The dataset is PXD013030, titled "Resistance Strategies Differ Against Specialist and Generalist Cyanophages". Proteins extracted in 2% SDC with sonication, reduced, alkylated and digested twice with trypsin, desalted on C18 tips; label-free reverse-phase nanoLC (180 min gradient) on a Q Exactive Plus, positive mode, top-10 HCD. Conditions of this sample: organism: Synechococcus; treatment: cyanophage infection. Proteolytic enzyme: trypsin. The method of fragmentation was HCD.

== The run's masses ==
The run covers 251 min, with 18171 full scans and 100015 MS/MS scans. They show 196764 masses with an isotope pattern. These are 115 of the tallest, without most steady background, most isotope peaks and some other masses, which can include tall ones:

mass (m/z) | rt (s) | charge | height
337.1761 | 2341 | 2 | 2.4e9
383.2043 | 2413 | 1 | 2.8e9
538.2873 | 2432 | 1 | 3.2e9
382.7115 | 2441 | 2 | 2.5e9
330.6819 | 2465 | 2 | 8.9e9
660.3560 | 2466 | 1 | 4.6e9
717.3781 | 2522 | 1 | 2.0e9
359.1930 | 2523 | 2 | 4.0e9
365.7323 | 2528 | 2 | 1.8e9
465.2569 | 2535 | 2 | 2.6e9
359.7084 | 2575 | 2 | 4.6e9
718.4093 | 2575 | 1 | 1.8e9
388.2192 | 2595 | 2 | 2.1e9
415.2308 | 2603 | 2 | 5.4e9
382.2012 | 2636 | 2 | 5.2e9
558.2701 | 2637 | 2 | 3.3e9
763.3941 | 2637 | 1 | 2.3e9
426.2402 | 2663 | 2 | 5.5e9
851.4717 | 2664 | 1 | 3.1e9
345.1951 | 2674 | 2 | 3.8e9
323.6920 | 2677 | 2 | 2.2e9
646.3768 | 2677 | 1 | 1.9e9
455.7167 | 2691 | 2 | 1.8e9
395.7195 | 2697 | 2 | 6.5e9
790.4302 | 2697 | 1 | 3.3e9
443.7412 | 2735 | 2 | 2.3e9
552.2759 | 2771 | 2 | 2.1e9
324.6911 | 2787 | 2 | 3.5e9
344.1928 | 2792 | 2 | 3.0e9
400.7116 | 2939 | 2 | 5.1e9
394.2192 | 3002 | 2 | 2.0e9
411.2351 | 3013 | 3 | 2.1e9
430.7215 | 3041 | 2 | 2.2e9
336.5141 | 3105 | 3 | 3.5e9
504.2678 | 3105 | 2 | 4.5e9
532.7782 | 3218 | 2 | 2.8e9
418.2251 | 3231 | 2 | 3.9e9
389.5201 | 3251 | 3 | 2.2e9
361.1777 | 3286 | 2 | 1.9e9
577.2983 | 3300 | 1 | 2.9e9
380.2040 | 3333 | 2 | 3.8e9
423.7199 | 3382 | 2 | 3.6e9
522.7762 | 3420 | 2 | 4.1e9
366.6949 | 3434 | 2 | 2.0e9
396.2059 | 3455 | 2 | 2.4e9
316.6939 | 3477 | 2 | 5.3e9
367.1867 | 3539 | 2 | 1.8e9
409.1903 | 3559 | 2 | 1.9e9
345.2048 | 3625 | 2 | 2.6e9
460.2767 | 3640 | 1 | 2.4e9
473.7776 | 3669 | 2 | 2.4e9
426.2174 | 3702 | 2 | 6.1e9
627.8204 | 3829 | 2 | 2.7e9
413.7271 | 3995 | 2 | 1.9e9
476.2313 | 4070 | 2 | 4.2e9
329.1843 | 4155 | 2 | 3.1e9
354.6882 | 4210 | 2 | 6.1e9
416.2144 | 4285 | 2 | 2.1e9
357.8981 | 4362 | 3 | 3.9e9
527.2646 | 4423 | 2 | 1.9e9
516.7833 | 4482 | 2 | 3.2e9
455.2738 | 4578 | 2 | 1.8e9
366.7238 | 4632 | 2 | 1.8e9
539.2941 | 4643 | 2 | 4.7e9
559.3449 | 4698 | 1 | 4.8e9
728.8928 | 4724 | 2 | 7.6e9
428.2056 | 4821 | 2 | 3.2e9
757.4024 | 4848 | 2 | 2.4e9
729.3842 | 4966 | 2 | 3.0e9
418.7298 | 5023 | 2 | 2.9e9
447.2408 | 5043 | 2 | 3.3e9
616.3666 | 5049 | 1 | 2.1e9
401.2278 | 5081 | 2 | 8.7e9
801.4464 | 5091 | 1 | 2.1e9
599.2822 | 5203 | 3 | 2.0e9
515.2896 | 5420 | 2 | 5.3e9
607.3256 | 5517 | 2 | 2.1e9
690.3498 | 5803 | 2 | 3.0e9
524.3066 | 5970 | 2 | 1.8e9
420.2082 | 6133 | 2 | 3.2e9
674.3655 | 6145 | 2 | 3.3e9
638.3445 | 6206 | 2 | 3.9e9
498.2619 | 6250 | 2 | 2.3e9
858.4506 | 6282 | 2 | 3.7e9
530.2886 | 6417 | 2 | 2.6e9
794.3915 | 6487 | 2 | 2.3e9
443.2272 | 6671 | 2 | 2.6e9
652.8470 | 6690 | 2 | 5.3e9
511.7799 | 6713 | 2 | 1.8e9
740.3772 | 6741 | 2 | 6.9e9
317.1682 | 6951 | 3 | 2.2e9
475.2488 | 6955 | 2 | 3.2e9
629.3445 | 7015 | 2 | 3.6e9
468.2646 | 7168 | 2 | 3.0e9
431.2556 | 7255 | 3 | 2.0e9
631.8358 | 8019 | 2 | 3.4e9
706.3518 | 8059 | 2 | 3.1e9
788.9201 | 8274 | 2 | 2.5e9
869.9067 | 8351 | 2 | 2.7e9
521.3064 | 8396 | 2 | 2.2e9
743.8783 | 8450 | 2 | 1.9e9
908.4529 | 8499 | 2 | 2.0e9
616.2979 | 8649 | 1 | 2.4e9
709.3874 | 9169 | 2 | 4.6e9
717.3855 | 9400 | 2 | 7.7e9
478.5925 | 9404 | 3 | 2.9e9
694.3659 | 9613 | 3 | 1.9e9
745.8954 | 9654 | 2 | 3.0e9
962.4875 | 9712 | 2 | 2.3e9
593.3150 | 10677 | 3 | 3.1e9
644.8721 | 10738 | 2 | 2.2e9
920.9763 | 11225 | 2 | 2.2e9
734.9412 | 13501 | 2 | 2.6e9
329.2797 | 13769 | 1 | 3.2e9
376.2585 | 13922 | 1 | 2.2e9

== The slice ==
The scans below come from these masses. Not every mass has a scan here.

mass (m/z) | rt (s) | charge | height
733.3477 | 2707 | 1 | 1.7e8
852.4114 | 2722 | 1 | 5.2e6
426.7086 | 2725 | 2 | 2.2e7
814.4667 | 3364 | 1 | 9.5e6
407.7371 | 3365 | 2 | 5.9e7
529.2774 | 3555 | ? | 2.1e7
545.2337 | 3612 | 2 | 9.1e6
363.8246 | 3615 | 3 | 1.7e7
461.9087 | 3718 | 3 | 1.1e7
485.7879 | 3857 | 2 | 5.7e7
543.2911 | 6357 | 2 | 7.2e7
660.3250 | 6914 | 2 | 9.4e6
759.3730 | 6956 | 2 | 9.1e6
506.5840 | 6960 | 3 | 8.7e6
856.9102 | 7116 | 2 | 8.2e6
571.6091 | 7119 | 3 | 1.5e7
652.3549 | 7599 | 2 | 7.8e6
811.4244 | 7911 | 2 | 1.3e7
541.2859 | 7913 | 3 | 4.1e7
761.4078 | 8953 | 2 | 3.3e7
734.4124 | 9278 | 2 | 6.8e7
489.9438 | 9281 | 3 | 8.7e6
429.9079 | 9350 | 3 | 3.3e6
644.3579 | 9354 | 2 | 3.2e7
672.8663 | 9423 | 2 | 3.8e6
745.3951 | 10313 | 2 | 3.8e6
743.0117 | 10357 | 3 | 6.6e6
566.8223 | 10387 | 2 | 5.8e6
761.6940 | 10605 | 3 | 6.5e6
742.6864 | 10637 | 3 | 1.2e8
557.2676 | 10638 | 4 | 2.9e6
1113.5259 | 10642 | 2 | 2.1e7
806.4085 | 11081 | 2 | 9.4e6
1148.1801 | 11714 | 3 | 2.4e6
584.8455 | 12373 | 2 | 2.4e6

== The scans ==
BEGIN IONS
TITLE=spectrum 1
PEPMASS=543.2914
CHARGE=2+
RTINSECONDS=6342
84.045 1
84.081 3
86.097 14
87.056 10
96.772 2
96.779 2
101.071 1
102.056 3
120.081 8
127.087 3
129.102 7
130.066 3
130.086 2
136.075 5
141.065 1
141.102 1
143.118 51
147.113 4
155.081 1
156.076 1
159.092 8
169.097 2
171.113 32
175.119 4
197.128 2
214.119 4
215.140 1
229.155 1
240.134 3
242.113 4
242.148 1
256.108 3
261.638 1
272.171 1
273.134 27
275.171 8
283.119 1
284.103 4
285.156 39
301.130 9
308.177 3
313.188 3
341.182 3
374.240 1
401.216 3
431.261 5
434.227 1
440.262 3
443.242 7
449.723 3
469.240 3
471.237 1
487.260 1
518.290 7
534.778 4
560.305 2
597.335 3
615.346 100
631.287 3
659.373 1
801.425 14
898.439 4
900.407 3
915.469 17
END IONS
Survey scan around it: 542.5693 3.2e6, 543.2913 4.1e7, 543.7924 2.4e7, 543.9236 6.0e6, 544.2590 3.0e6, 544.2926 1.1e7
Assigned peaks: y1 (147.113), y3 (275.171), y4 (374.240), y5 (431.261), y6 (518.290), y7 (615.346), y7++ (308.177), y8 (801.425), y8++ (401.216), y9 (915.469), b2 (171.113), b3 (285.156), b4 (471.237), y1-H2O (129.102), y1-NH3 (130.086), y7-H2O (597.335), y9-NH3 (898.439), y9-NH3++ (449.723), a2 (143.118), a4 (443.242), parent-NH3++ (534.778), internal-VN (214.119), internal-PSG (242.113), internal-NW-CO (273.134), internal-NW (301.130), internal-PSGV (341.182), internal-PSGVGA (469.240), immonium K-NH3 (84.081), immonium N (87.056), immonium W (159.092)
Putative peptide: AVNWPSGVGAK
Estimated probability: 0.99
Competing matches: nothing close

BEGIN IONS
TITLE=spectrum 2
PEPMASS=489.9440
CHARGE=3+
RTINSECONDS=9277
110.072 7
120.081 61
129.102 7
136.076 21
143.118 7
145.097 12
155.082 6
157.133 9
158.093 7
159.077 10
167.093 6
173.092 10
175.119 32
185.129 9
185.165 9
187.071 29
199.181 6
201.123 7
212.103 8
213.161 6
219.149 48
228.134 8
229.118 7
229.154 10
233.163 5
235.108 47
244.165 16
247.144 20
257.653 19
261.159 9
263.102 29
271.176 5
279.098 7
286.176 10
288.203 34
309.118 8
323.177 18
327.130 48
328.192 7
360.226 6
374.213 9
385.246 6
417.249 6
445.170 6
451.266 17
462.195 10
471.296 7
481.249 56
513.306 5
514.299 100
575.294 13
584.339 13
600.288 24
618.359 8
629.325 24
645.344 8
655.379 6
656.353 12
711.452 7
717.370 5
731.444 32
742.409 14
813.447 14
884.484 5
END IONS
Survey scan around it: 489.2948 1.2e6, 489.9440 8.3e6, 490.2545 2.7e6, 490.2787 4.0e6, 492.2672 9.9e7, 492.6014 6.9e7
Assigned peaks: y1 (175.119), y2 (288.203), y3 (417.249), y4 (514.299), y4++ (257.653), y5 (629.325), y6 (742.409), y7 (813.447), y8 (884.484), b2 (173.092), b3 (286.176), b4 (385.246), b5 (513.306), b6 (584.339), b7 (655.379), y1-NH3 (158.093), y2-NH3 (271.176), b2-H2O (155.082), a2 (145.097)
Putative peptide: TALVQAAALDPELR
Estimated probability: 0.99
Competing matches: nothing close
Likely co-fragmented peptide: FVLFVQPK, 2+, precursor 489.30. Ions: y2 (244.165), b2 (247.144), b3 (360.226), y4 (471.296), y5 (618.359), y6 (731.444)

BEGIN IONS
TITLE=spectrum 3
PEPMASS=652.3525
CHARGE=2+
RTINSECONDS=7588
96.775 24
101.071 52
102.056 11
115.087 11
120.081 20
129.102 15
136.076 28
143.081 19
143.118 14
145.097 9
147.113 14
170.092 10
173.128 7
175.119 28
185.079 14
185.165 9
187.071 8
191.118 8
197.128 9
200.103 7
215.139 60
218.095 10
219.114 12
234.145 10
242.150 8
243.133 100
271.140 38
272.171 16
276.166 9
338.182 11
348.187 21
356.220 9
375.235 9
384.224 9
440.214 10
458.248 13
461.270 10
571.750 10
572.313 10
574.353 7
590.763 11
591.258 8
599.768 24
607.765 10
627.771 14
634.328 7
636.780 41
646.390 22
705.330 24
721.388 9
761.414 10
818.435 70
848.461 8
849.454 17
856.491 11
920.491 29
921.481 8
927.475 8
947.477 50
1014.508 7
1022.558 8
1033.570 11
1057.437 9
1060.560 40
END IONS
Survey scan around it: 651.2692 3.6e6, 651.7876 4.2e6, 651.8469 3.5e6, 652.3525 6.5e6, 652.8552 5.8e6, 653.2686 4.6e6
Assigned peaks: y1 (147.113), y2 (234.145), y3 (348.187), y4 (461.270), y5 (574.353), y6 (721.388), y7 (849.454), y8 (920.491), y9 (1033.570), b2 (143.081), b3 (271.140), b4 (384.224), y1-H2O (129.102), y8-CH4SO (856.491), y10-H2O++ (572.313), a2 (115.087), immonium Q (101.071)
Putative peptide: AAQLAQM(ox)ILNSK
Estimated probability: 0.90
Competing matches: nothing close

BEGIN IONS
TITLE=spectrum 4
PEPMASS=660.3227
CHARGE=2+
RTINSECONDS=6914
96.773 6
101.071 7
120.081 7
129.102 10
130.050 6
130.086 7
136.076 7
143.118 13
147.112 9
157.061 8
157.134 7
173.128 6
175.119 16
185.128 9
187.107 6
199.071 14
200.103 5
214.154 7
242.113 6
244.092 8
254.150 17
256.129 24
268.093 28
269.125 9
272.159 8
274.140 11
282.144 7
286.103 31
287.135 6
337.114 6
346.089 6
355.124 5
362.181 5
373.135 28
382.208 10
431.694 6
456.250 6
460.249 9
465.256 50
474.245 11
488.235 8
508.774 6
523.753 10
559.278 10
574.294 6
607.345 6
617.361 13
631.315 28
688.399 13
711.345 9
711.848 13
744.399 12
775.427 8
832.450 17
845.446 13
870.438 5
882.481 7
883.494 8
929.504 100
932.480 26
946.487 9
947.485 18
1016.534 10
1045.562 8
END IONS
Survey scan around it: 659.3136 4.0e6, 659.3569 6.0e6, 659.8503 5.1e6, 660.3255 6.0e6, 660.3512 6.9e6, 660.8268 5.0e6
Assigned peaks: y1 (175.119), y5 (617.361), y6 (688.399), y7 (775.427), y8 (832.450), y9 (929.504), y9++ (465.256), y10 (1016.534), y10++ (508.774), b1 (130.050), y2-NH3 (287.135), y9-H2O++ (456.250), b2-H2O (199.071), b3-H2O (286.103), b4-H2O (373.135), internal-SPG (242.113), internal-ASL-H2O (254.150), internal-ASL (272.159)
Putative peptide: (ac)-SSSSPGSASLLER
Estimated probability: 0.99
Competing matches: nothing close

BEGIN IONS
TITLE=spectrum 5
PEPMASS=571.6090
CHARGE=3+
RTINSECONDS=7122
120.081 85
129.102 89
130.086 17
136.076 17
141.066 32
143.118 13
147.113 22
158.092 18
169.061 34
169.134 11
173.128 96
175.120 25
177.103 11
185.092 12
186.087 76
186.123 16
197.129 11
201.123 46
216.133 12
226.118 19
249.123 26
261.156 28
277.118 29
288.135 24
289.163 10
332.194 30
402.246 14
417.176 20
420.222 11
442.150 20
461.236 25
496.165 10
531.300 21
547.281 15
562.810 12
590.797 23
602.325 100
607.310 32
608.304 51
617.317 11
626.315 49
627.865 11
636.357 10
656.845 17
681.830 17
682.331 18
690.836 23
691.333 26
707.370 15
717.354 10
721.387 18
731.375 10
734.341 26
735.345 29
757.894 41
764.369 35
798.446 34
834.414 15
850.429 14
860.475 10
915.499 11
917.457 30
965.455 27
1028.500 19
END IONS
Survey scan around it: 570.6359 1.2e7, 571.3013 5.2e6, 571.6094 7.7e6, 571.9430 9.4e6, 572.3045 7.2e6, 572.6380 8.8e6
Assigned peaks: y1 (147.113), y2 (261.156), y3 (332.194), y4 (461.236), y5 (608.304), y6 (721.387), y7 (850.429), y8 (965.455), y9++ (547.281), y10++ (590.797), y11++ (626.315), y12++ (690.836), y13++ (764.369), b2 (186.087), y1-H2O (129.102), y1-NH3 (130.086), y12-H2O++ (681.830), b2-NH3 (169.061), a2 (158.092), immonium F (120.081), y12-H2O++ isotope (682.331), y12++ isotope (691.333)
Putative peptide: ANFEASKDELFEANK
Estimated probability: 0.99
Competing matches: nothing close

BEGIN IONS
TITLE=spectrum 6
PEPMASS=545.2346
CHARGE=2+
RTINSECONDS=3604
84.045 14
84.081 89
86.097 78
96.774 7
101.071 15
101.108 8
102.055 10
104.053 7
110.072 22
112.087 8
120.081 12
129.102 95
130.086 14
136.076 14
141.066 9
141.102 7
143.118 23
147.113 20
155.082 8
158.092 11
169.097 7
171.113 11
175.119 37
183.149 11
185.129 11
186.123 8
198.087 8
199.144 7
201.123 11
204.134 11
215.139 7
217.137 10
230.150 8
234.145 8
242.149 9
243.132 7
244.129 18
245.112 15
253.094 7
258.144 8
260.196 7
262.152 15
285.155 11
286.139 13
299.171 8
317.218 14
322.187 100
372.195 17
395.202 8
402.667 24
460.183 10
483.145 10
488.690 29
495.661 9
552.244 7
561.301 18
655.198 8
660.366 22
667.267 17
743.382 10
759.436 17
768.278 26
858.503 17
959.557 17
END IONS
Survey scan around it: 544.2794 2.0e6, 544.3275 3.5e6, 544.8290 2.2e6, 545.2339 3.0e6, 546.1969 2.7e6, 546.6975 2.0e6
Assigned peaks: y1 (175.119), y2 (322.187), y4 (552.244), y5 (667.267), y6++ (402.667), y7++ (460.183), y8++ (488.690), b2 (171.113), b3 (286.139), b7 (768.278), y1-NH3 (158.092), a2 (143.118), a3 (258.144), internal-DHDD (483.145), immonium L/I (86.097), immonium H (110.072), immonium R-NH3 (112.087), immonium F (120.081)
Putative peptide: LGDHDDDFR
Estimated probability: 0.99
Competing matches: nothing close

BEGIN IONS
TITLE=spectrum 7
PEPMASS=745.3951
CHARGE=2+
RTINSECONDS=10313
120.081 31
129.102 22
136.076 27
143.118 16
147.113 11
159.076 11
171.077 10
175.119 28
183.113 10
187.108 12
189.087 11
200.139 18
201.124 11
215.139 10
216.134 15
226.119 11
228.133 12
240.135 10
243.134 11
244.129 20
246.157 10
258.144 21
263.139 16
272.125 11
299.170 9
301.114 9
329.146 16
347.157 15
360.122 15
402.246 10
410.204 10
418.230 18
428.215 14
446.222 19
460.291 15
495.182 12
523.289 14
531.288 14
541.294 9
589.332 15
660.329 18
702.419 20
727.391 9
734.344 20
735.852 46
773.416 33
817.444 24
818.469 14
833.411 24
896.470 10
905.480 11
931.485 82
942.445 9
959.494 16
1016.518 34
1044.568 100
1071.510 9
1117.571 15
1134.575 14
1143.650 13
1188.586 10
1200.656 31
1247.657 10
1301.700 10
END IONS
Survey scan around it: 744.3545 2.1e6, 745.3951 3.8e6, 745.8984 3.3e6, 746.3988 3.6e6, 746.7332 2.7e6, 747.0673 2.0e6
Assigned peaks: y1 (175.119), y2 (246.157), y4 (460.291), y5 (589.332), y6 (702.419), y7 (817.444), y8 (931.485), y9 (1044.568), y10 (1143.650), y11 (1200.656), y12 (1301.700), b2 (189.087), b4 (347.157), b5 (446.222), b2-H2O (171.077), b3-H2O (272.125), b4-H2O (329.146), b5-H2O (428.215), b6-H2O (541.294), a5 (418.230), internal-TGV-H2O (240.135), internal-TGV (258.144)
Putative peptide: TSTGVINDLETIAR
Estimated probability: 0.99
Competing matches: nothing close

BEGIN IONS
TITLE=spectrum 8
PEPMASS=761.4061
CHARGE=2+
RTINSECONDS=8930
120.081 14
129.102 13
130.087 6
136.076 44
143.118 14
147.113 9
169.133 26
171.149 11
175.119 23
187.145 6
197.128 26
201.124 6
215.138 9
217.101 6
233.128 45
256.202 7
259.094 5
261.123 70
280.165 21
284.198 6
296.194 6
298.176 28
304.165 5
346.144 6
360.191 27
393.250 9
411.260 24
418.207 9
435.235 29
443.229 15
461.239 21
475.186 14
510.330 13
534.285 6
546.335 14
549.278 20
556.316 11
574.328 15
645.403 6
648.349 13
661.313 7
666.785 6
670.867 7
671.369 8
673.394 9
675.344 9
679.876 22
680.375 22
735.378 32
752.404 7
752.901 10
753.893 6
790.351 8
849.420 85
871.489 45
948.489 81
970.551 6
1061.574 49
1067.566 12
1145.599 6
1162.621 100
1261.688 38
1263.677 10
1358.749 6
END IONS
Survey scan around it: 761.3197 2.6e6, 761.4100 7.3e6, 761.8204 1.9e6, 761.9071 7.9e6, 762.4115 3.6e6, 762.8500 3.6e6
Assigned peaks: y1 (175.119), y3 (435.235), y4 (549.278), y5 (648.349), y6 (735.378), y7 (849.420), y8 (948.489), y9 (1061.574), y10 (1162.621), y11 (1261.688), y12 (1358.749), y12++ (679.876), b2 (261.123), b3 (360.191), b4 (461.239), b5 (574.328), b6 (673.394), y3-NH3 (418.207), y10-NH3 (1145.599), y12-H2O++ (670.867), b4-H2O (443.229), b5-H2O (556.316), a2 (233.128), parent-H2O++ (752.404), internal-PV-CO (169.133), internal-TL-CO (187.145), internal-PV (197.128), internal-VT (201.124), internal-TL (215.138), internal-PVT-H2O (280.165), internal-PVT (298.176), internal-PVTL (411.260), internal-PVTLV (510.330), immonium Y (136.076), y12-H2O++ isotope (671.369), y12++ isotope (680.375), parent-H2O++ isotope (752.901)
Putative peptide: YPVTLVNSVNPYR
Estimated probability: 0.99
Competing matches: nothing close

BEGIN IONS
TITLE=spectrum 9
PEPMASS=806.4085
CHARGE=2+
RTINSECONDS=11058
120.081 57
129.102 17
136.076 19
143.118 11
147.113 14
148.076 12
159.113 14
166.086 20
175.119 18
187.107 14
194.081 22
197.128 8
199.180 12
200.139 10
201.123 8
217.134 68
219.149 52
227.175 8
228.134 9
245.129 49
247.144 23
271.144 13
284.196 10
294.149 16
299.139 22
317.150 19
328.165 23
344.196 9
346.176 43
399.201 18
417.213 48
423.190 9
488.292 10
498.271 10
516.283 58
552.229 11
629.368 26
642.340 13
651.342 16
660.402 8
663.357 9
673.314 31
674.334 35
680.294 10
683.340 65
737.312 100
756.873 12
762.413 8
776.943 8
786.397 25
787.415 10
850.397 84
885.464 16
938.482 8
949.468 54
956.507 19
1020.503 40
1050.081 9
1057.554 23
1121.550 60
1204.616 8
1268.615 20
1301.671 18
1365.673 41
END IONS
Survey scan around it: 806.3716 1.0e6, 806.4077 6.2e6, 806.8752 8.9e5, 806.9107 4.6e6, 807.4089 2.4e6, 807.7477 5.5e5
Assigned peaks: y1 (147.113), y2 (294.149), y3 (423.190), y4 (552.229), y5 (680.294), y6 (737.312), y7 (850.397), y8 (949.468), y9 (1020.503), y10 (1121.550), y11 (1268.615), y12 (1365.673), y12++ (683.340), y13++ (756.873), b2 (247.144), b3 (344.196), b6 (663.357), b7 (762.413), y1-H2O (129.102), y6-CH4SO (673.314), y7-CH4SO (786.397), y8-CH4SO (885.464), y9-CH4SO (956.507), y10-CH4SO (1057.554), y11-CH4SO (1204.616), y12-CH4SO (1301.671), y12-CH4SO++ (651.342), y12-H2O++ (674.334), a2 (219.149), internal-FP-CO (217.134), internal-FP (245.129), internal-AVI (284.196), internal-PFT-H2O (328.165), internal-PFT (346.176), internal-PFTA (417.213), internal-PFTAV (516.283), internal-PFTAVI (629.368), immonium F (120.081)
Putative peptide: VFPFTAVIGQEEM(ox)K
Estimated probability: 0.99
Competing matches: nothing close

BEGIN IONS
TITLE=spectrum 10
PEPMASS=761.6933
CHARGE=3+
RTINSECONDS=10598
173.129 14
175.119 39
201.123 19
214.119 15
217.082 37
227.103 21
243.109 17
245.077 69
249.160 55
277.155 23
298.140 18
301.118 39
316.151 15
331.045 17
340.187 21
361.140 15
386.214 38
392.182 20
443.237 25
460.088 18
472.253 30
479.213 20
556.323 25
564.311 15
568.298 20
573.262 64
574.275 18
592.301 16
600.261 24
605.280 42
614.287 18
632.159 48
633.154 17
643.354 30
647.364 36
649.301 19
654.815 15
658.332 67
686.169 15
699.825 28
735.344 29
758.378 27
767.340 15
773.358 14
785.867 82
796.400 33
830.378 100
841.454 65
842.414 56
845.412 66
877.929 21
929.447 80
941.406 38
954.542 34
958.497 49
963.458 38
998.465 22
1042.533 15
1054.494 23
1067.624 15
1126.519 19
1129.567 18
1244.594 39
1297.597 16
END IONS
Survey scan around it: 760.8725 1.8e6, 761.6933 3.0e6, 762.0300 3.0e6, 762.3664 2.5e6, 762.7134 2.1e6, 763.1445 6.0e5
Assigned peaks: y1 (175.119), y5 (573.262), y6 (767.340), y8 (941.406), y9 (1054.494), y11 (1297.597), y11++ (649.301), y12++ (699.825), y13++ (735.344), y14++ (785.867), y15++ (842.414), y16++ (877.929), y18++ (963.458), b2 (245.077), b6 (600.261), a2 (217.082), internal-GNA (243.109)
Putative peptide: DELGNAITATGWLSSH(cam)PEGDR
Estimated probability: 0.75
Competing matches: none of these, 0.25

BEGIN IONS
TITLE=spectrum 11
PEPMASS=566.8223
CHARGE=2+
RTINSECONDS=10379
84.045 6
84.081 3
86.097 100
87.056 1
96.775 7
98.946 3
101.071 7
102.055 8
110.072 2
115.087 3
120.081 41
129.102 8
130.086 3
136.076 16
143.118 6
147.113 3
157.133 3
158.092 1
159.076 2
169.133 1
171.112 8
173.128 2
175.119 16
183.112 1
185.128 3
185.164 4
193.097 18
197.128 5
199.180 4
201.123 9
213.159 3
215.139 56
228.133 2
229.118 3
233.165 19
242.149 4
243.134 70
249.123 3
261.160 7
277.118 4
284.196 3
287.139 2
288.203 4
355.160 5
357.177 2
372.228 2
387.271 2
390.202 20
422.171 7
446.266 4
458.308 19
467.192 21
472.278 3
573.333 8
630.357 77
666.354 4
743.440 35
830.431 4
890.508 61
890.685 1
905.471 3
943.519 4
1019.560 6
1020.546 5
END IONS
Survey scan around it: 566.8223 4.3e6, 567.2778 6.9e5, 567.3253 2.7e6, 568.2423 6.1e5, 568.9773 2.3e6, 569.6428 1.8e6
Assigned peaks: y1 (175.119), y2 (288.203), y3 (387.271), y4 (458.308), y5 (573.333), y6 (630.357), y7 (743.440), y7++ (372.228), y8 (890.508), y9 (1019.560), b2 (243.134), b3 (390.202), y1-NH3 (158.092), a2 (215.139), internal-LG-CO (143.118), internal-LG (171.112), internal-VL-CO (185.164), internal-VL (213.159), internal-FL-CO (233.165), internal-EF-CO (249.123), internal-FL (261.160), internal-EF (277.118), internal-AVL (284.196), internal-LGDA (357.177), immonium E-H2O (84.045), immonium L/I (86.097), immonium E (102.055), immonium F (120.081)
Putative peptide: LEFLGDAVLR
Estimated probability: 0.99
Competing matches: nothing close

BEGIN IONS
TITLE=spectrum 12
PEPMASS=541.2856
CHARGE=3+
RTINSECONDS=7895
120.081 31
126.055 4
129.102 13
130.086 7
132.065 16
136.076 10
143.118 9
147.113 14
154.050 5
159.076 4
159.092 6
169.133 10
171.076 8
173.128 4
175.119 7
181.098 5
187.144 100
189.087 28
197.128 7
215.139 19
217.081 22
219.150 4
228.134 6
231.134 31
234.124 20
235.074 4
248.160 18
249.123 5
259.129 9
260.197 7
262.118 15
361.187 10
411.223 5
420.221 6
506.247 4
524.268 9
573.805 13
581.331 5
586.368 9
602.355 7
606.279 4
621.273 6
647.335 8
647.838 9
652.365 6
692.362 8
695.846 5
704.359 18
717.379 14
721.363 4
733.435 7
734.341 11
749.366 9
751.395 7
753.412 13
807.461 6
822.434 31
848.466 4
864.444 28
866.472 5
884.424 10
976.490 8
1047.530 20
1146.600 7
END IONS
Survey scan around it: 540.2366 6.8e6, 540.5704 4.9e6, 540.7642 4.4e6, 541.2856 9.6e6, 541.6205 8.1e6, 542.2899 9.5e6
Assigned peaks: y1 (147.113), y2 (248.160), y4 (506.247), y5 (621.273), y6 (749.366), y8 (976.490), y9 (1047.530), y9++ (524.268), y10 (1146.600), y10++ (573.805), y11++ (647.335), y12++ (704.359), b2 (215.139), y1-H2O (129.102), y1-NH3 (130.086), y2-NH3 (231.134), y12-NH3++ (695.846), b2-H2O (197.128), a2 (187.144), internal-LN (228.134), internal-NF-CO (234.124), internal-NF (262.118), internal-NFV (361.187), immonium F (120.081), y11++ isotope (647.838)
Putative peptide: TLNFVANIKDEETK
Estimated probability: 0.99
Competing matches: nothing close

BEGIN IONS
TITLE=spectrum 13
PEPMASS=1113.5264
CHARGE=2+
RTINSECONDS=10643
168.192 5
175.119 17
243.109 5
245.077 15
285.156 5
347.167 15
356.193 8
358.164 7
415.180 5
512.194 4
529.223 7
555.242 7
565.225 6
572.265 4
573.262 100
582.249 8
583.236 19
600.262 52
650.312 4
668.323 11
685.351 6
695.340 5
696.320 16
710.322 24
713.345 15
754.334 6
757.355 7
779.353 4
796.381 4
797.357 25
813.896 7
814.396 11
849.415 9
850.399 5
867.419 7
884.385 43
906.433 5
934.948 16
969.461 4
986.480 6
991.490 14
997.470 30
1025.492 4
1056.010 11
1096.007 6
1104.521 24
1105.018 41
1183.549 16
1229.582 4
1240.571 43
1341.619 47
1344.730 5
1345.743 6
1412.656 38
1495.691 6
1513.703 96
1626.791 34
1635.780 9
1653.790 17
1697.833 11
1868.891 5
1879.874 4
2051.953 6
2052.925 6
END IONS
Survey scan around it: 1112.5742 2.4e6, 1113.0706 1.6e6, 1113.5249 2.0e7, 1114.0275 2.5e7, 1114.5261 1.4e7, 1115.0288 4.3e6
Assigned peaks: y1 (175.119), y3 (347.167), y5 (573.262), y6 (710.322), y7 (797.357), y8 (884.385), y9 (997.470), y10 (1183.549), y11 (1240.571), y12 (1341.619), y13 (1412.656), y14 (1513.703), y14++ (757.355), y15 (1626.791), y15++ (813.896), y16 (1697.833), y16++ (849.415), y17++ (906.433), y18 (1868.891), y18++ (934.948), y19++ (991.490), y20++ (1056.010), b2 (245.077), b3 (358.164), b4 (415.180), b5 (529.223), b6 (600.262), b7 (713.345), b8 (814.396), b10 (986.480), b12 (1229.582), b16 (1653.790), b18 (1879.874), y14-H2O (1495.691), b5-NH3 (512.194), b6-H2O (582.249), b6-NH3 (583.236), b7-H2O (695.340), b7-NH3 (696.320), b8-H2O (796.381), b9-H2O (867.419), b10-NH3 (969.461), b11-H2O (1025.492), b16-H2O (1635.780), a6 (572.265), a7 (685.351), parent-H2O++ (1104.521), parent-NH3++ (1105.018), internal-GNA (243.109), internal-LGN (285.156), internal-LGNA (356.193)
Putative peptide: DELGNAITATGWLSSHPEGDR
Estimated probability: 0.99
Competing matches: nothing close

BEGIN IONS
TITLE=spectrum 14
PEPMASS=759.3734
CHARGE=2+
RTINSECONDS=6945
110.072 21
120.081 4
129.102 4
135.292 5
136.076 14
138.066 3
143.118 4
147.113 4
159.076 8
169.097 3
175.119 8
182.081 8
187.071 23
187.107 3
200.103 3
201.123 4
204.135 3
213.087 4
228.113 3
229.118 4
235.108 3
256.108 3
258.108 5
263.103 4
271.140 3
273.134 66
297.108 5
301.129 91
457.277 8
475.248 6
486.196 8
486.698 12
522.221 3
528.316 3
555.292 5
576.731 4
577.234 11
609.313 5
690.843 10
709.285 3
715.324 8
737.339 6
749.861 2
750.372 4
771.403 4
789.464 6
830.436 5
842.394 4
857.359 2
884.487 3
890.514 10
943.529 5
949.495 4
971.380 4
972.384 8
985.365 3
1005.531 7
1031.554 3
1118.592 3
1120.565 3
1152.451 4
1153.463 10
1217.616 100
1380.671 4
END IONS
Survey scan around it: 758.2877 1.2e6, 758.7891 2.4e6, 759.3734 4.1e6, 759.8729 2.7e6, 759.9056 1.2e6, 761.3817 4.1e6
Assigned peaks: y1 (175.119), y7 (789.464), y8 (890.514), y9 (1005.531), y10 (1120.565), y11 (1217.616), y11++ (609.313), y12 (1380.671), y12++ (690.843), b2 (301.129), a2 (273.134), parent-H2O++ (750.372), internal-PD (213.087), internal-AY (235.108), immonium H (110.072), immonium Y (136.076)
Putative peptide: HYPDDTPVAIAYR
Estimated probability: 0.99
Competing matches: nothing close

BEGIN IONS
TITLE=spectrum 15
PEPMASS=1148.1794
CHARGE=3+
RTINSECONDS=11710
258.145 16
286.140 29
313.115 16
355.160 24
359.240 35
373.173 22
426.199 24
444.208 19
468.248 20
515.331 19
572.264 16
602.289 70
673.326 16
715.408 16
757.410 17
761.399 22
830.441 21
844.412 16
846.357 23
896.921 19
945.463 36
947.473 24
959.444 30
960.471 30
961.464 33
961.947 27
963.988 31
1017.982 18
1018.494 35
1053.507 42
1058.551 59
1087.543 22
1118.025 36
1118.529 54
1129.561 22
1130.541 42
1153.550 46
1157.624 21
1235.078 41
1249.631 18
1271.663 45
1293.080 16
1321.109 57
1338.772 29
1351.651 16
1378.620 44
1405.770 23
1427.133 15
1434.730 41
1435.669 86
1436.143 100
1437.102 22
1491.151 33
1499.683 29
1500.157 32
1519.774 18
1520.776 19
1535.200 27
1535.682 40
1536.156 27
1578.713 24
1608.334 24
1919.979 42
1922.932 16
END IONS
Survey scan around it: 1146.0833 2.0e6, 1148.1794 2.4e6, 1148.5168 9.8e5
Assigned peaks: y5 (602.289), y7 (846.357), y8 (959.444), y9 (1087.543), y11 (1271.663), y15++ (896.921), y17++ (1017.982), y18++ (1053.507), y19++ (1118.025), y20++ (1153.550), y21++ (1235.078), y23++ (1321.109), y24++ (1378.620), y26++ (1499.683), y27++ (1535.200), y28++ (1578.713), b3 (286.140), b4 (373.173), b5 (444.208), b6 (572.264), y25-NH3++ (1427.133), y26-NH3++ (1491.151), b4-H2O (355.160), b5-H2O (426.199), a3 (258.145), y19++ isotope (1118.529)
Putative peptide: DGLSAQNDGDYAEALENYDEALKLEDNPTDR isolated at M+1
Estimated probability: 0.70
Competing matches: DGLSAQN(deam)DGDYAEALENYDEALKLEDNPTDR, 0.30

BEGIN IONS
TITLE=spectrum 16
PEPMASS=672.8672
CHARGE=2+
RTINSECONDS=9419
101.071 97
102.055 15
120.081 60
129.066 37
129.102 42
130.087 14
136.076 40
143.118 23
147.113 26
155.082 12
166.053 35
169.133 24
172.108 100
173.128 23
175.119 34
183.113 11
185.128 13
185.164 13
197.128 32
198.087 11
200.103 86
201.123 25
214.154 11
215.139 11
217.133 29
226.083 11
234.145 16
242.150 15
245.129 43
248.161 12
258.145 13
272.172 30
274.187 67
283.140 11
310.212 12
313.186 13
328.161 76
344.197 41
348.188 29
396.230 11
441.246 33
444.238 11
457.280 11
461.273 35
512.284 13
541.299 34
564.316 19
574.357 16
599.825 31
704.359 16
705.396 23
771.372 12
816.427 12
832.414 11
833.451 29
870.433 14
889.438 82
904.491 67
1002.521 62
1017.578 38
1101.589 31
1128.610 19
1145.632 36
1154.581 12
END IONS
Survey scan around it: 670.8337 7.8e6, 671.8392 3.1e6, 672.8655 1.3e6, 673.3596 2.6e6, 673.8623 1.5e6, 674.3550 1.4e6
Against scan 3, the neutral mass is about 41.03 Da heavier. Recurring here: that scan's y1, y2, y3, y4 and y5.
Assigned peaks: y1 (147.113), y2 (234.145), y3 (348.188), y4 (461.273), y5 (574.357), y6 (705.396), y7 (833.451), y8 (904.491), y9 (1017.578), y10 (1145.632), b1 (129.066), b2 (200.103), b3 (328.161), b4 (441.246), b5 (512.284), y1-H2O (129.102), y1-NH3 (130.087), y6-H2O++ (344.197), y7-NH3 (816.427), y10-NH3 (1128.610), y10-H2O++ (564.316), a1 (101.071), a2 (172.108), internal-LA (185.128), internal-QL-CO (214.154), internal-QL (242.150), internal-AQL (313.186)
Putative peptide: (cam)-AAQLAQMILNSK
Estimated probability: 0.90
Competing matches: nothing close

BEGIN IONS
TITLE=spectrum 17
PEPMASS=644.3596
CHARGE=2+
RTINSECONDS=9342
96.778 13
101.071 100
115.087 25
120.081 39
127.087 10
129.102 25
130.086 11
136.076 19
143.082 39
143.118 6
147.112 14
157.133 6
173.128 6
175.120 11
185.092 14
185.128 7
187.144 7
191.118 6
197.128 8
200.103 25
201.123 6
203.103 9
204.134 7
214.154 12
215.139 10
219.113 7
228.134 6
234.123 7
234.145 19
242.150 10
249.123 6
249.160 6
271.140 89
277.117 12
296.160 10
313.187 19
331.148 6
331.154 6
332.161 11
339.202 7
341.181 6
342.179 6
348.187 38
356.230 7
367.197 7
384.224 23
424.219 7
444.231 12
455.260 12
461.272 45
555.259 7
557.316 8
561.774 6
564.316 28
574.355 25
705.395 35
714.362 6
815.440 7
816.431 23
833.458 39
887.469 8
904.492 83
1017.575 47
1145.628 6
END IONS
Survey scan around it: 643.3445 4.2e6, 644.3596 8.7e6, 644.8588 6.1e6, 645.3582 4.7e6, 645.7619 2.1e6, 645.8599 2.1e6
Relative to scan 16, the neutral mass is about 57.02 Da lighter. The peaks in common include scan 16's y3, y4, y5, y6, y7, y8, y9 and y10. Shifted by that mass: that scan's b3 to 271.140, b4 to 384.224, b5 to 455.260.
Assigned peaks: y1 (147.112), y2 (234.145), y3 (348.187), y4 (461.272), y5 (574.355), y6 (705.395), y7 (833.458), y8 (904.492), y9 (1017.575), y10 (1145.628), b2 (143.082), b3 (271.140), b4 (384.224), b5 (455.260), b7 (714.362), y1-H2O (129.102), y1-NH3 (130.086), y7-H2O (815.440), y7-NH3 (816.431), y8-NH3 (887.469), y10-H2O++ (564.316), b4-NH3 (367.197), a2 (115.087), a4 (356.230), internal-LA-CO (157.133), internal-LA (185.128), internal-AQ (200.103), internal-QL-CO (214.154), internal-LN (228.134), internal-QL (242.150), internal-AQL (313.187), internal-LAQM (444.231), immonium Q (101.071)
Putative peptide: AAQLAQMILNSK
Estimated probability: 0.99
Competing matches: nothing close

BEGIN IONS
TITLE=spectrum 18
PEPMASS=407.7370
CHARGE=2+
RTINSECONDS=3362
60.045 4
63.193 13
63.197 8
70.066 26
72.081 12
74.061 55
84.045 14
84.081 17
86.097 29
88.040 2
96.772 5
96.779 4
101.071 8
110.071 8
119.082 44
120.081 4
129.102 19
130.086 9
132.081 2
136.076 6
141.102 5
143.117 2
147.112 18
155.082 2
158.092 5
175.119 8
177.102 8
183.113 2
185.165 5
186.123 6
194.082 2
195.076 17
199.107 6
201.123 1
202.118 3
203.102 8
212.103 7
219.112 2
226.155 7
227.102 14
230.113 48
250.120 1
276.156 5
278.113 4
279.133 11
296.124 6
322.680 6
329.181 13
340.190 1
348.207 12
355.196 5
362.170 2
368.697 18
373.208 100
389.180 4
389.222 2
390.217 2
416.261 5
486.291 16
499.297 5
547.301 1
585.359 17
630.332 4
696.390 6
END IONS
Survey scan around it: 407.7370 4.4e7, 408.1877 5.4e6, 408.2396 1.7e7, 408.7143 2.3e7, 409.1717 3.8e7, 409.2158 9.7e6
Assigned peaks: y1 (147.112), y2 (276.156), y3 (373.208), y4 (486.291), y5 (585.359), b2 (230.113), b3 (329.181), y1-H2O (129.102), y1-NH3 (130.086), y3-H2O (355.196), y6-NH3 (696.390), y6-H2O++ (348.207), b2-H2O (212.103), a1 (74.061), a2 (202.118), internal-PE-CO (199.107), internal-PE (227.102), immonium P (70.066), immonium V (72.081), immonium E-H2O (84.045), immonium K-NH3 (84.081), immonium L/I (86.097), immonium Q (101.071)
Putative peptide: TQVIPEK
Estimated probability: 0.99
Competing matches: nothing close

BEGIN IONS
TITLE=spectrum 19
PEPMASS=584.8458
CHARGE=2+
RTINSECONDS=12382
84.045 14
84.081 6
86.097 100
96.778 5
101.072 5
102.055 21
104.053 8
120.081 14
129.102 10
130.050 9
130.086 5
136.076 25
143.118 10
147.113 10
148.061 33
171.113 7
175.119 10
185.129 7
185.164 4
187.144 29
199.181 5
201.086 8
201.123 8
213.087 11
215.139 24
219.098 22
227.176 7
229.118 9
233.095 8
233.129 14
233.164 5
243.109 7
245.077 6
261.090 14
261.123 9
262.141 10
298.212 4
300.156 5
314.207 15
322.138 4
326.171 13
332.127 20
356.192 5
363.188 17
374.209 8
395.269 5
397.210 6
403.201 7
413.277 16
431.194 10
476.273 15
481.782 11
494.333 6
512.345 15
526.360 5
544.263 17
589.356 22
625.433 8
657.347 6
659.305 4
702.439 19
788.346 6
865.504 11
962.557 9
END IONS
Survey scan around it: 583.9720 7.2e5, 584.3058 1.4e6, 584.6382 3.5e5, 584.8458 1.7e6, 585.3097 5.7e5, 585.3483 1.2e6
Assigned peaks: y1 (148.061), y2 (219.098), y5 (544.263), y6 (657.347), b2 (215.139), b3 (314.207), b4 (413.277), b5 (512.345), b6 (625.433), y1-H2O (130.050), y2-H2O (201.086), b4-H2O (395.269), b5-H2O (494.333), a2 (187.144), internal-VVV (298.212), internal-DLA (300.156), internal-LPD (326.171), internal-PDLA (397.210), immonium E-H2O (84.045), immonium L/I (86.097), immonium E (102.055)
Putative peptide: TIVVVLPDLAE
Estimated probability: 0.99
Competing matches: nothing close

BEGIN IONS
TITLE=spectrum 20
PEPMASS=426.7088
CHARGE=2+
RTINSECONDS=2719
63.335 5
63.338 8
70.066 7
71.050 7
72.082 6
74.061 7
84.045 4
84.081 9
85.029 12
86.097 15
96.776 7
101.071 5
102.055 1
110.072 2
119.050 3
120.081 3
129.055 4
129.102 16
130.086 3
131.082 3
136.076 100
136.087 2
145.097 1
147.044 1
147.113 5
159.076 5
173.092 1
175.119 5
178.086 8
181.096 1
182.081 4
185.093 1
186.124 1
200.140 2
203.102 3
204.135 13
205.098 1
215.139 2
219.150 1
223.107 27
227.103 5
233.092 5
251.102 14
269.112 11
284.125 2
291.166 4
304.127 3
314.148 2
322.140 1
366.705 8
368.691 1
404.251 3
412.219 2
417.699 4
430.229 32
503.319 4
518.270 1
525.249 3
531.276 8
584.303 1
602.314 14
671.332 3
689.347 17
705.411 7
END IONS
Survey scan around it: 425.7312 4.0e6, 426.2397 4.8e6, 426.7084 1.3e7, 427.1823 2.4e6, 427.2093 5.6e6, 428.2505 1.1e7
Assigned peaks: y1 (147.113), y2 (204.135), y4 (430.229), y5 (531.276), y6 (602.314), y7 (689.347), b2 (251.102), b3 (322.140), y1-H2O (129.102), y1-NH3 (130.086), y2-H2O (186.124), y4-H2O (412.219), y6-H2O (584.303), y7-H2O (671.332), b2-H2O (233.092), b3-H2O (304.127), a2 (223.107), parent-H2O++ (417.699), internal-SA-CO (131.082), internal-AT-CO (145.097), internal-SA (159.076), internal-AT (173.092), internal-PE (227.103), internal-PEG (284.125), immonium P (70.066), immonium T (74.061), immonium E-H2O (84.045), immonium K-NH3 (84.081), immonium E (102.055), immonium Y (136.076)
Putative peptide: YSATPEGK
Estimated probability: 0.99
Competing matches: nothing close

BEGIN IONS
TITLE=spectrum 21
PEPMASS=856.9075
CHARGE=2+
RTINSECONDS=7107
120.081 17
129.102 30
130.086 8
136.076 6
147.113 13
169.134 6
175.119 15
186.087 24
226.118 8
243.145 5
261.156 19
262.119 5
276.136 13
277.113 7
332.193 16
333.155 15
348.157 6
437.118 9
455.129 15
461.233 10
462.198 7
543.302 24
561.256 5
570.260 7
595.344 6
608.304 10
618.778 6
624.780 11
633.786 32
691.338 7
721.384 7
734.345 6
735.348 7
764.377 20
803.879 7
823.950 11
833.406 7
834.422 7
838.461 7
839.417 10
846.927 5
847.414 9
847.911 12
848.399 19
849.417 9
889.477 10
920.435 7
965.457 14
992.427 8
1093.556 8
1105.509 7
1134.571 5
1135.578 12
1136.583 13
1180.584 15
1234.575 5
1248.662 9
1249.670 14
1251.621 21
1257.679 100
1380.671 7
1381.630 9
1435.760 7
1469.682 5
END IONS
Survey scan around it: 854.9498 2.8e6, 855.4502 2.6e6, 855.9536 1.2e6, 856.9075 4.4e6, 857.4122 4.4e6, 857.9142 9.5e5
The same neutral mass as scan 5, at another charge and at about the same time. Recurring here: scan 5's y1, y2, y3, y4, y5, y6, y8 and y13++.
Assigned peaks: y1 (147.113), y2 (261.156), y3 (332.193), y4 (461.233), y5 (608.304), y6 (721.384), y8 (965.457), y9 (1093.556), y10 (1180.584), y11 (1251.621), y12 (1380.671), y13++ (764.377), b2 (186.087), b3 (333.155), b4 (462.198), b9 (992.427), b10 (1105.509), b12 (1381.630), y1-H2O (129.102), y1-NH3 (130.086), y2-H2O (243.145), y7-NH3 (833.406), b11-H2O (1234.575), parent-H2O++ (847.911), parent-NH3++ (848.399), internal-FEA (348.157), immonium F (120.081)
Putative peptide: ANFEASKDELFEANK
Estimated probability: 0.99
Competing matches: nothing close

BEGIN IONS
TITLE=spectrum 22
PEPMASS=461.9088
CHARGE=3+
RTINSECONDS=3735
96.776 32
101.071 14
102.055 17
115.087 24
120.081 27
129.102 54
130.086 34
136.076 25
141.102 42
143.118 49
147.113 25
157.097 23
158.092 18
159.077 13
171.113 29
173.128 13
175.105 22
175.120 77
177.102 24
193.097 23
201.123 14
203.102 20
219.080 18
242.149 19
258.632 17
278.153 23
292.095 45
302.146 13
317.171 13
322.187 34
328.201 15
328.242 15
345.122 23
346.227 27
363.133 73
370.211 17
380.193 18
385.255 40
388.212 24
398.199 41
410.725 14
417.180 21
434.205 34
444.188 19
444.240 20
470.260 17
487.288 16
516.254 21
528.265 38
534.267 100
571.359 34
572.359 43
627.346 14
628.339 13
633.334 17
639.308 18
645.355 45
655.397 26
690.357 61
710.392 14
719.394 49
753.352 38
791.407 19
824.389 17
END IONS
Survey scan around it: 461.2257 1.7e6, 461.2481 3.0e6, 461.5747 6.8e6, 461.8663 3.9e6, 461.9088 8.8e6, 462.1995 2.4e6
Assigned peaks: no ion series assigned
Putative peptide: not identified

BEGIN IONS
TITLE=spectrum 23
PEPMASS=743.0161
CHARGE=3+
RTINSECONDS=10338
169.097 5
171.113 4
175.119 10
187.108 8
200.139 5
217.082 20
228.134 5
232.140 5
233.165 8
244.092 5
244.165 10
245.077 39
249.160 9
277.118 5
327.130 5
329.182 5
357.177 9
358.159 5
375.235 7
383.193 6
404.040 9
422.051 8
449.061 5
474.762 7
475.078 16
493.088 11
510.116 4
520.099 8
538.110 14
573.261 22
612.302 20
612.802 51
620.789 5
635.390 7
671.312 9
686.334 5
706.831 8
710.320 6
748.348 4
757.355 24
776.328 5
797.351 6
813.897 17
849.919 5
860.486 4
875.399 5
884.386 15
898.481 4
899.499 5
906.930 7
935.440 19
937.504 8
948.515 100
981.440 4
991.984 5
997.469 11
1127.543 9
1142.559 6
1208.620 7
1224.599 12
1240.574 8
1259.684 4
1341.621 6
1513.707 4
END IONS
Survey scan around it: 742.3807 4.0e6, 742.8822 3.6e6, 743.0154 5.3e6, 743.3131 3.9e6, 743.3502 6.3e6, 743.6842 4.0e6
Relative to scan 13, the neutral mass is about 0.99 Da heavier. The peaks in common include scan 13's y7, y8, y9, y11, y12, y14, y14++ and y15++. Moved by the same mass, divided by the ion's charge: scan 13's y17++ to 906.930, y18++ to 935.440, y19++ to 991.984.
Assigned peaks: y1 (175.119), y5 (573.261), y6 (710.320), y7 (797.351), y8 (884.386), y9 (997.469), y11 (1240.574), y11++ (620.789), y12 (1341.621), y12++ (671.312), y13++ (706.831), y14 (1513.707), y14++ (757.355), y15++ (813.897), y17++ (906.930), y18++ (935.440), y19++ (991.984), b2 (245.077), b3 (358.159), y14-H2O++ (748.348), a2 (217.082), internal-GN(deam)A (244.092), internal-LGN(deam)A (357.177)
Putative peptide: DELGN(deam)AITATGWLSSHPEGDR
Estimated probability: 0.95
Competing matches: nothing close

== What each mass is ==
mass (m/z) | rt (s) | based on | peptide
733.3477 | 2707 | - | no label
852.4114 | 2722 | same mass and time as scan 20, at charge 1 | YSATPEGK
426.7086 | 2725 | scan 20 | YSATPEGK
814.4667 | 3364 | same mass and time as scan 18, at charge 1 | TQVIPEK
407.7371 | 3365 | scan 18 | TQVIPEK
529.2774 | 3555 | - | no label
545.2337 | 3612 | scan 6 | LGDHDDDFR
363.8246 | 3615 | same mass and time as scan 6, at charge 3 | LGDHDDDFR
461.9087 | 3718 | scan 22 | no label
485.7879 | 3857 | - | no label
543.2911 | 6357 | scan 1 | AVNWPSGVGAK
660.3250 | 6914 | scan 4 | (ac)-SSSSPGSASLLER
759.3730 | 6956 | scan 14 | HYPDDTPVAIAYR
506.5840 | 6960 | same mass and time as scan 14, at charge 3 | HYPDDTPVAIAYR
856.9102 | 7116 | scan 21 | ANFEASKDELFEANK
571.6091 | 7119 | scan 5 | ANFEASKDELFEANK
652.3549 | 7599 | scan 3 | AAQLAQM(ox)ILNSK
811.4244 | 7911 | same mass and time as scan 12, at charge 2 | TLNFVANIKDEETK
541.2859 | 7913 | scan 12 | TLNFVANIKDEETK
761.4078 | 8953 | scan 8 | YPVTLVNSVNPYR
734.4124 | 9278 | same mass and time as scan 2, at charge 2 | TALVQAAALDPELR
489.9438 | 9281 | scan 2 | TALVQAAALDPELR
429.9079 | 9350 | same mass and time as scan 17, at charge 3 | AAQLAQMILNSK
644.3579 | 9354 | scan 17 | AAQLAQMILNSK
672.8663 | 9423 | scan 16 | (cam)-AAQLAQMILNSK
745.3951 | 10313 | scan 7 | TSTGVINDLETIAR
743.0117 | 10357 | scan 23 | DELGN(deam)AITATGWLSSHPEGDR
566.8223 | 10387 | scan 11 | LEFLGDAVLR
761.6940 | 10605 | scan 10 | DELGNAITATGWLSSH(cam)PEGDR (uncertain)
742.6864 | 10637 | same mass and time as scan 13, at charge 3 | DELGNAITATGWLSSHPEGDR
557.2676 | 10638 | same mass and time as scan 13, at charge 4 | DELGNAITATGWLSSHPEGDR
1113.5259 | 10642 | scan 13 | DELGNAITATGWLSSHPEGDR
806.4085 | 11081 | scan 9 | VFPFTAVIGQEEM(ox)K
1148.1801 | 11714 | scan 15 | DGLSAQNDGDYAEALENYDEALKLEDNPTDR isolated at M+1 (uncertain)
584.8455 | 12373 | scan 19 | TIVVVLPDLAE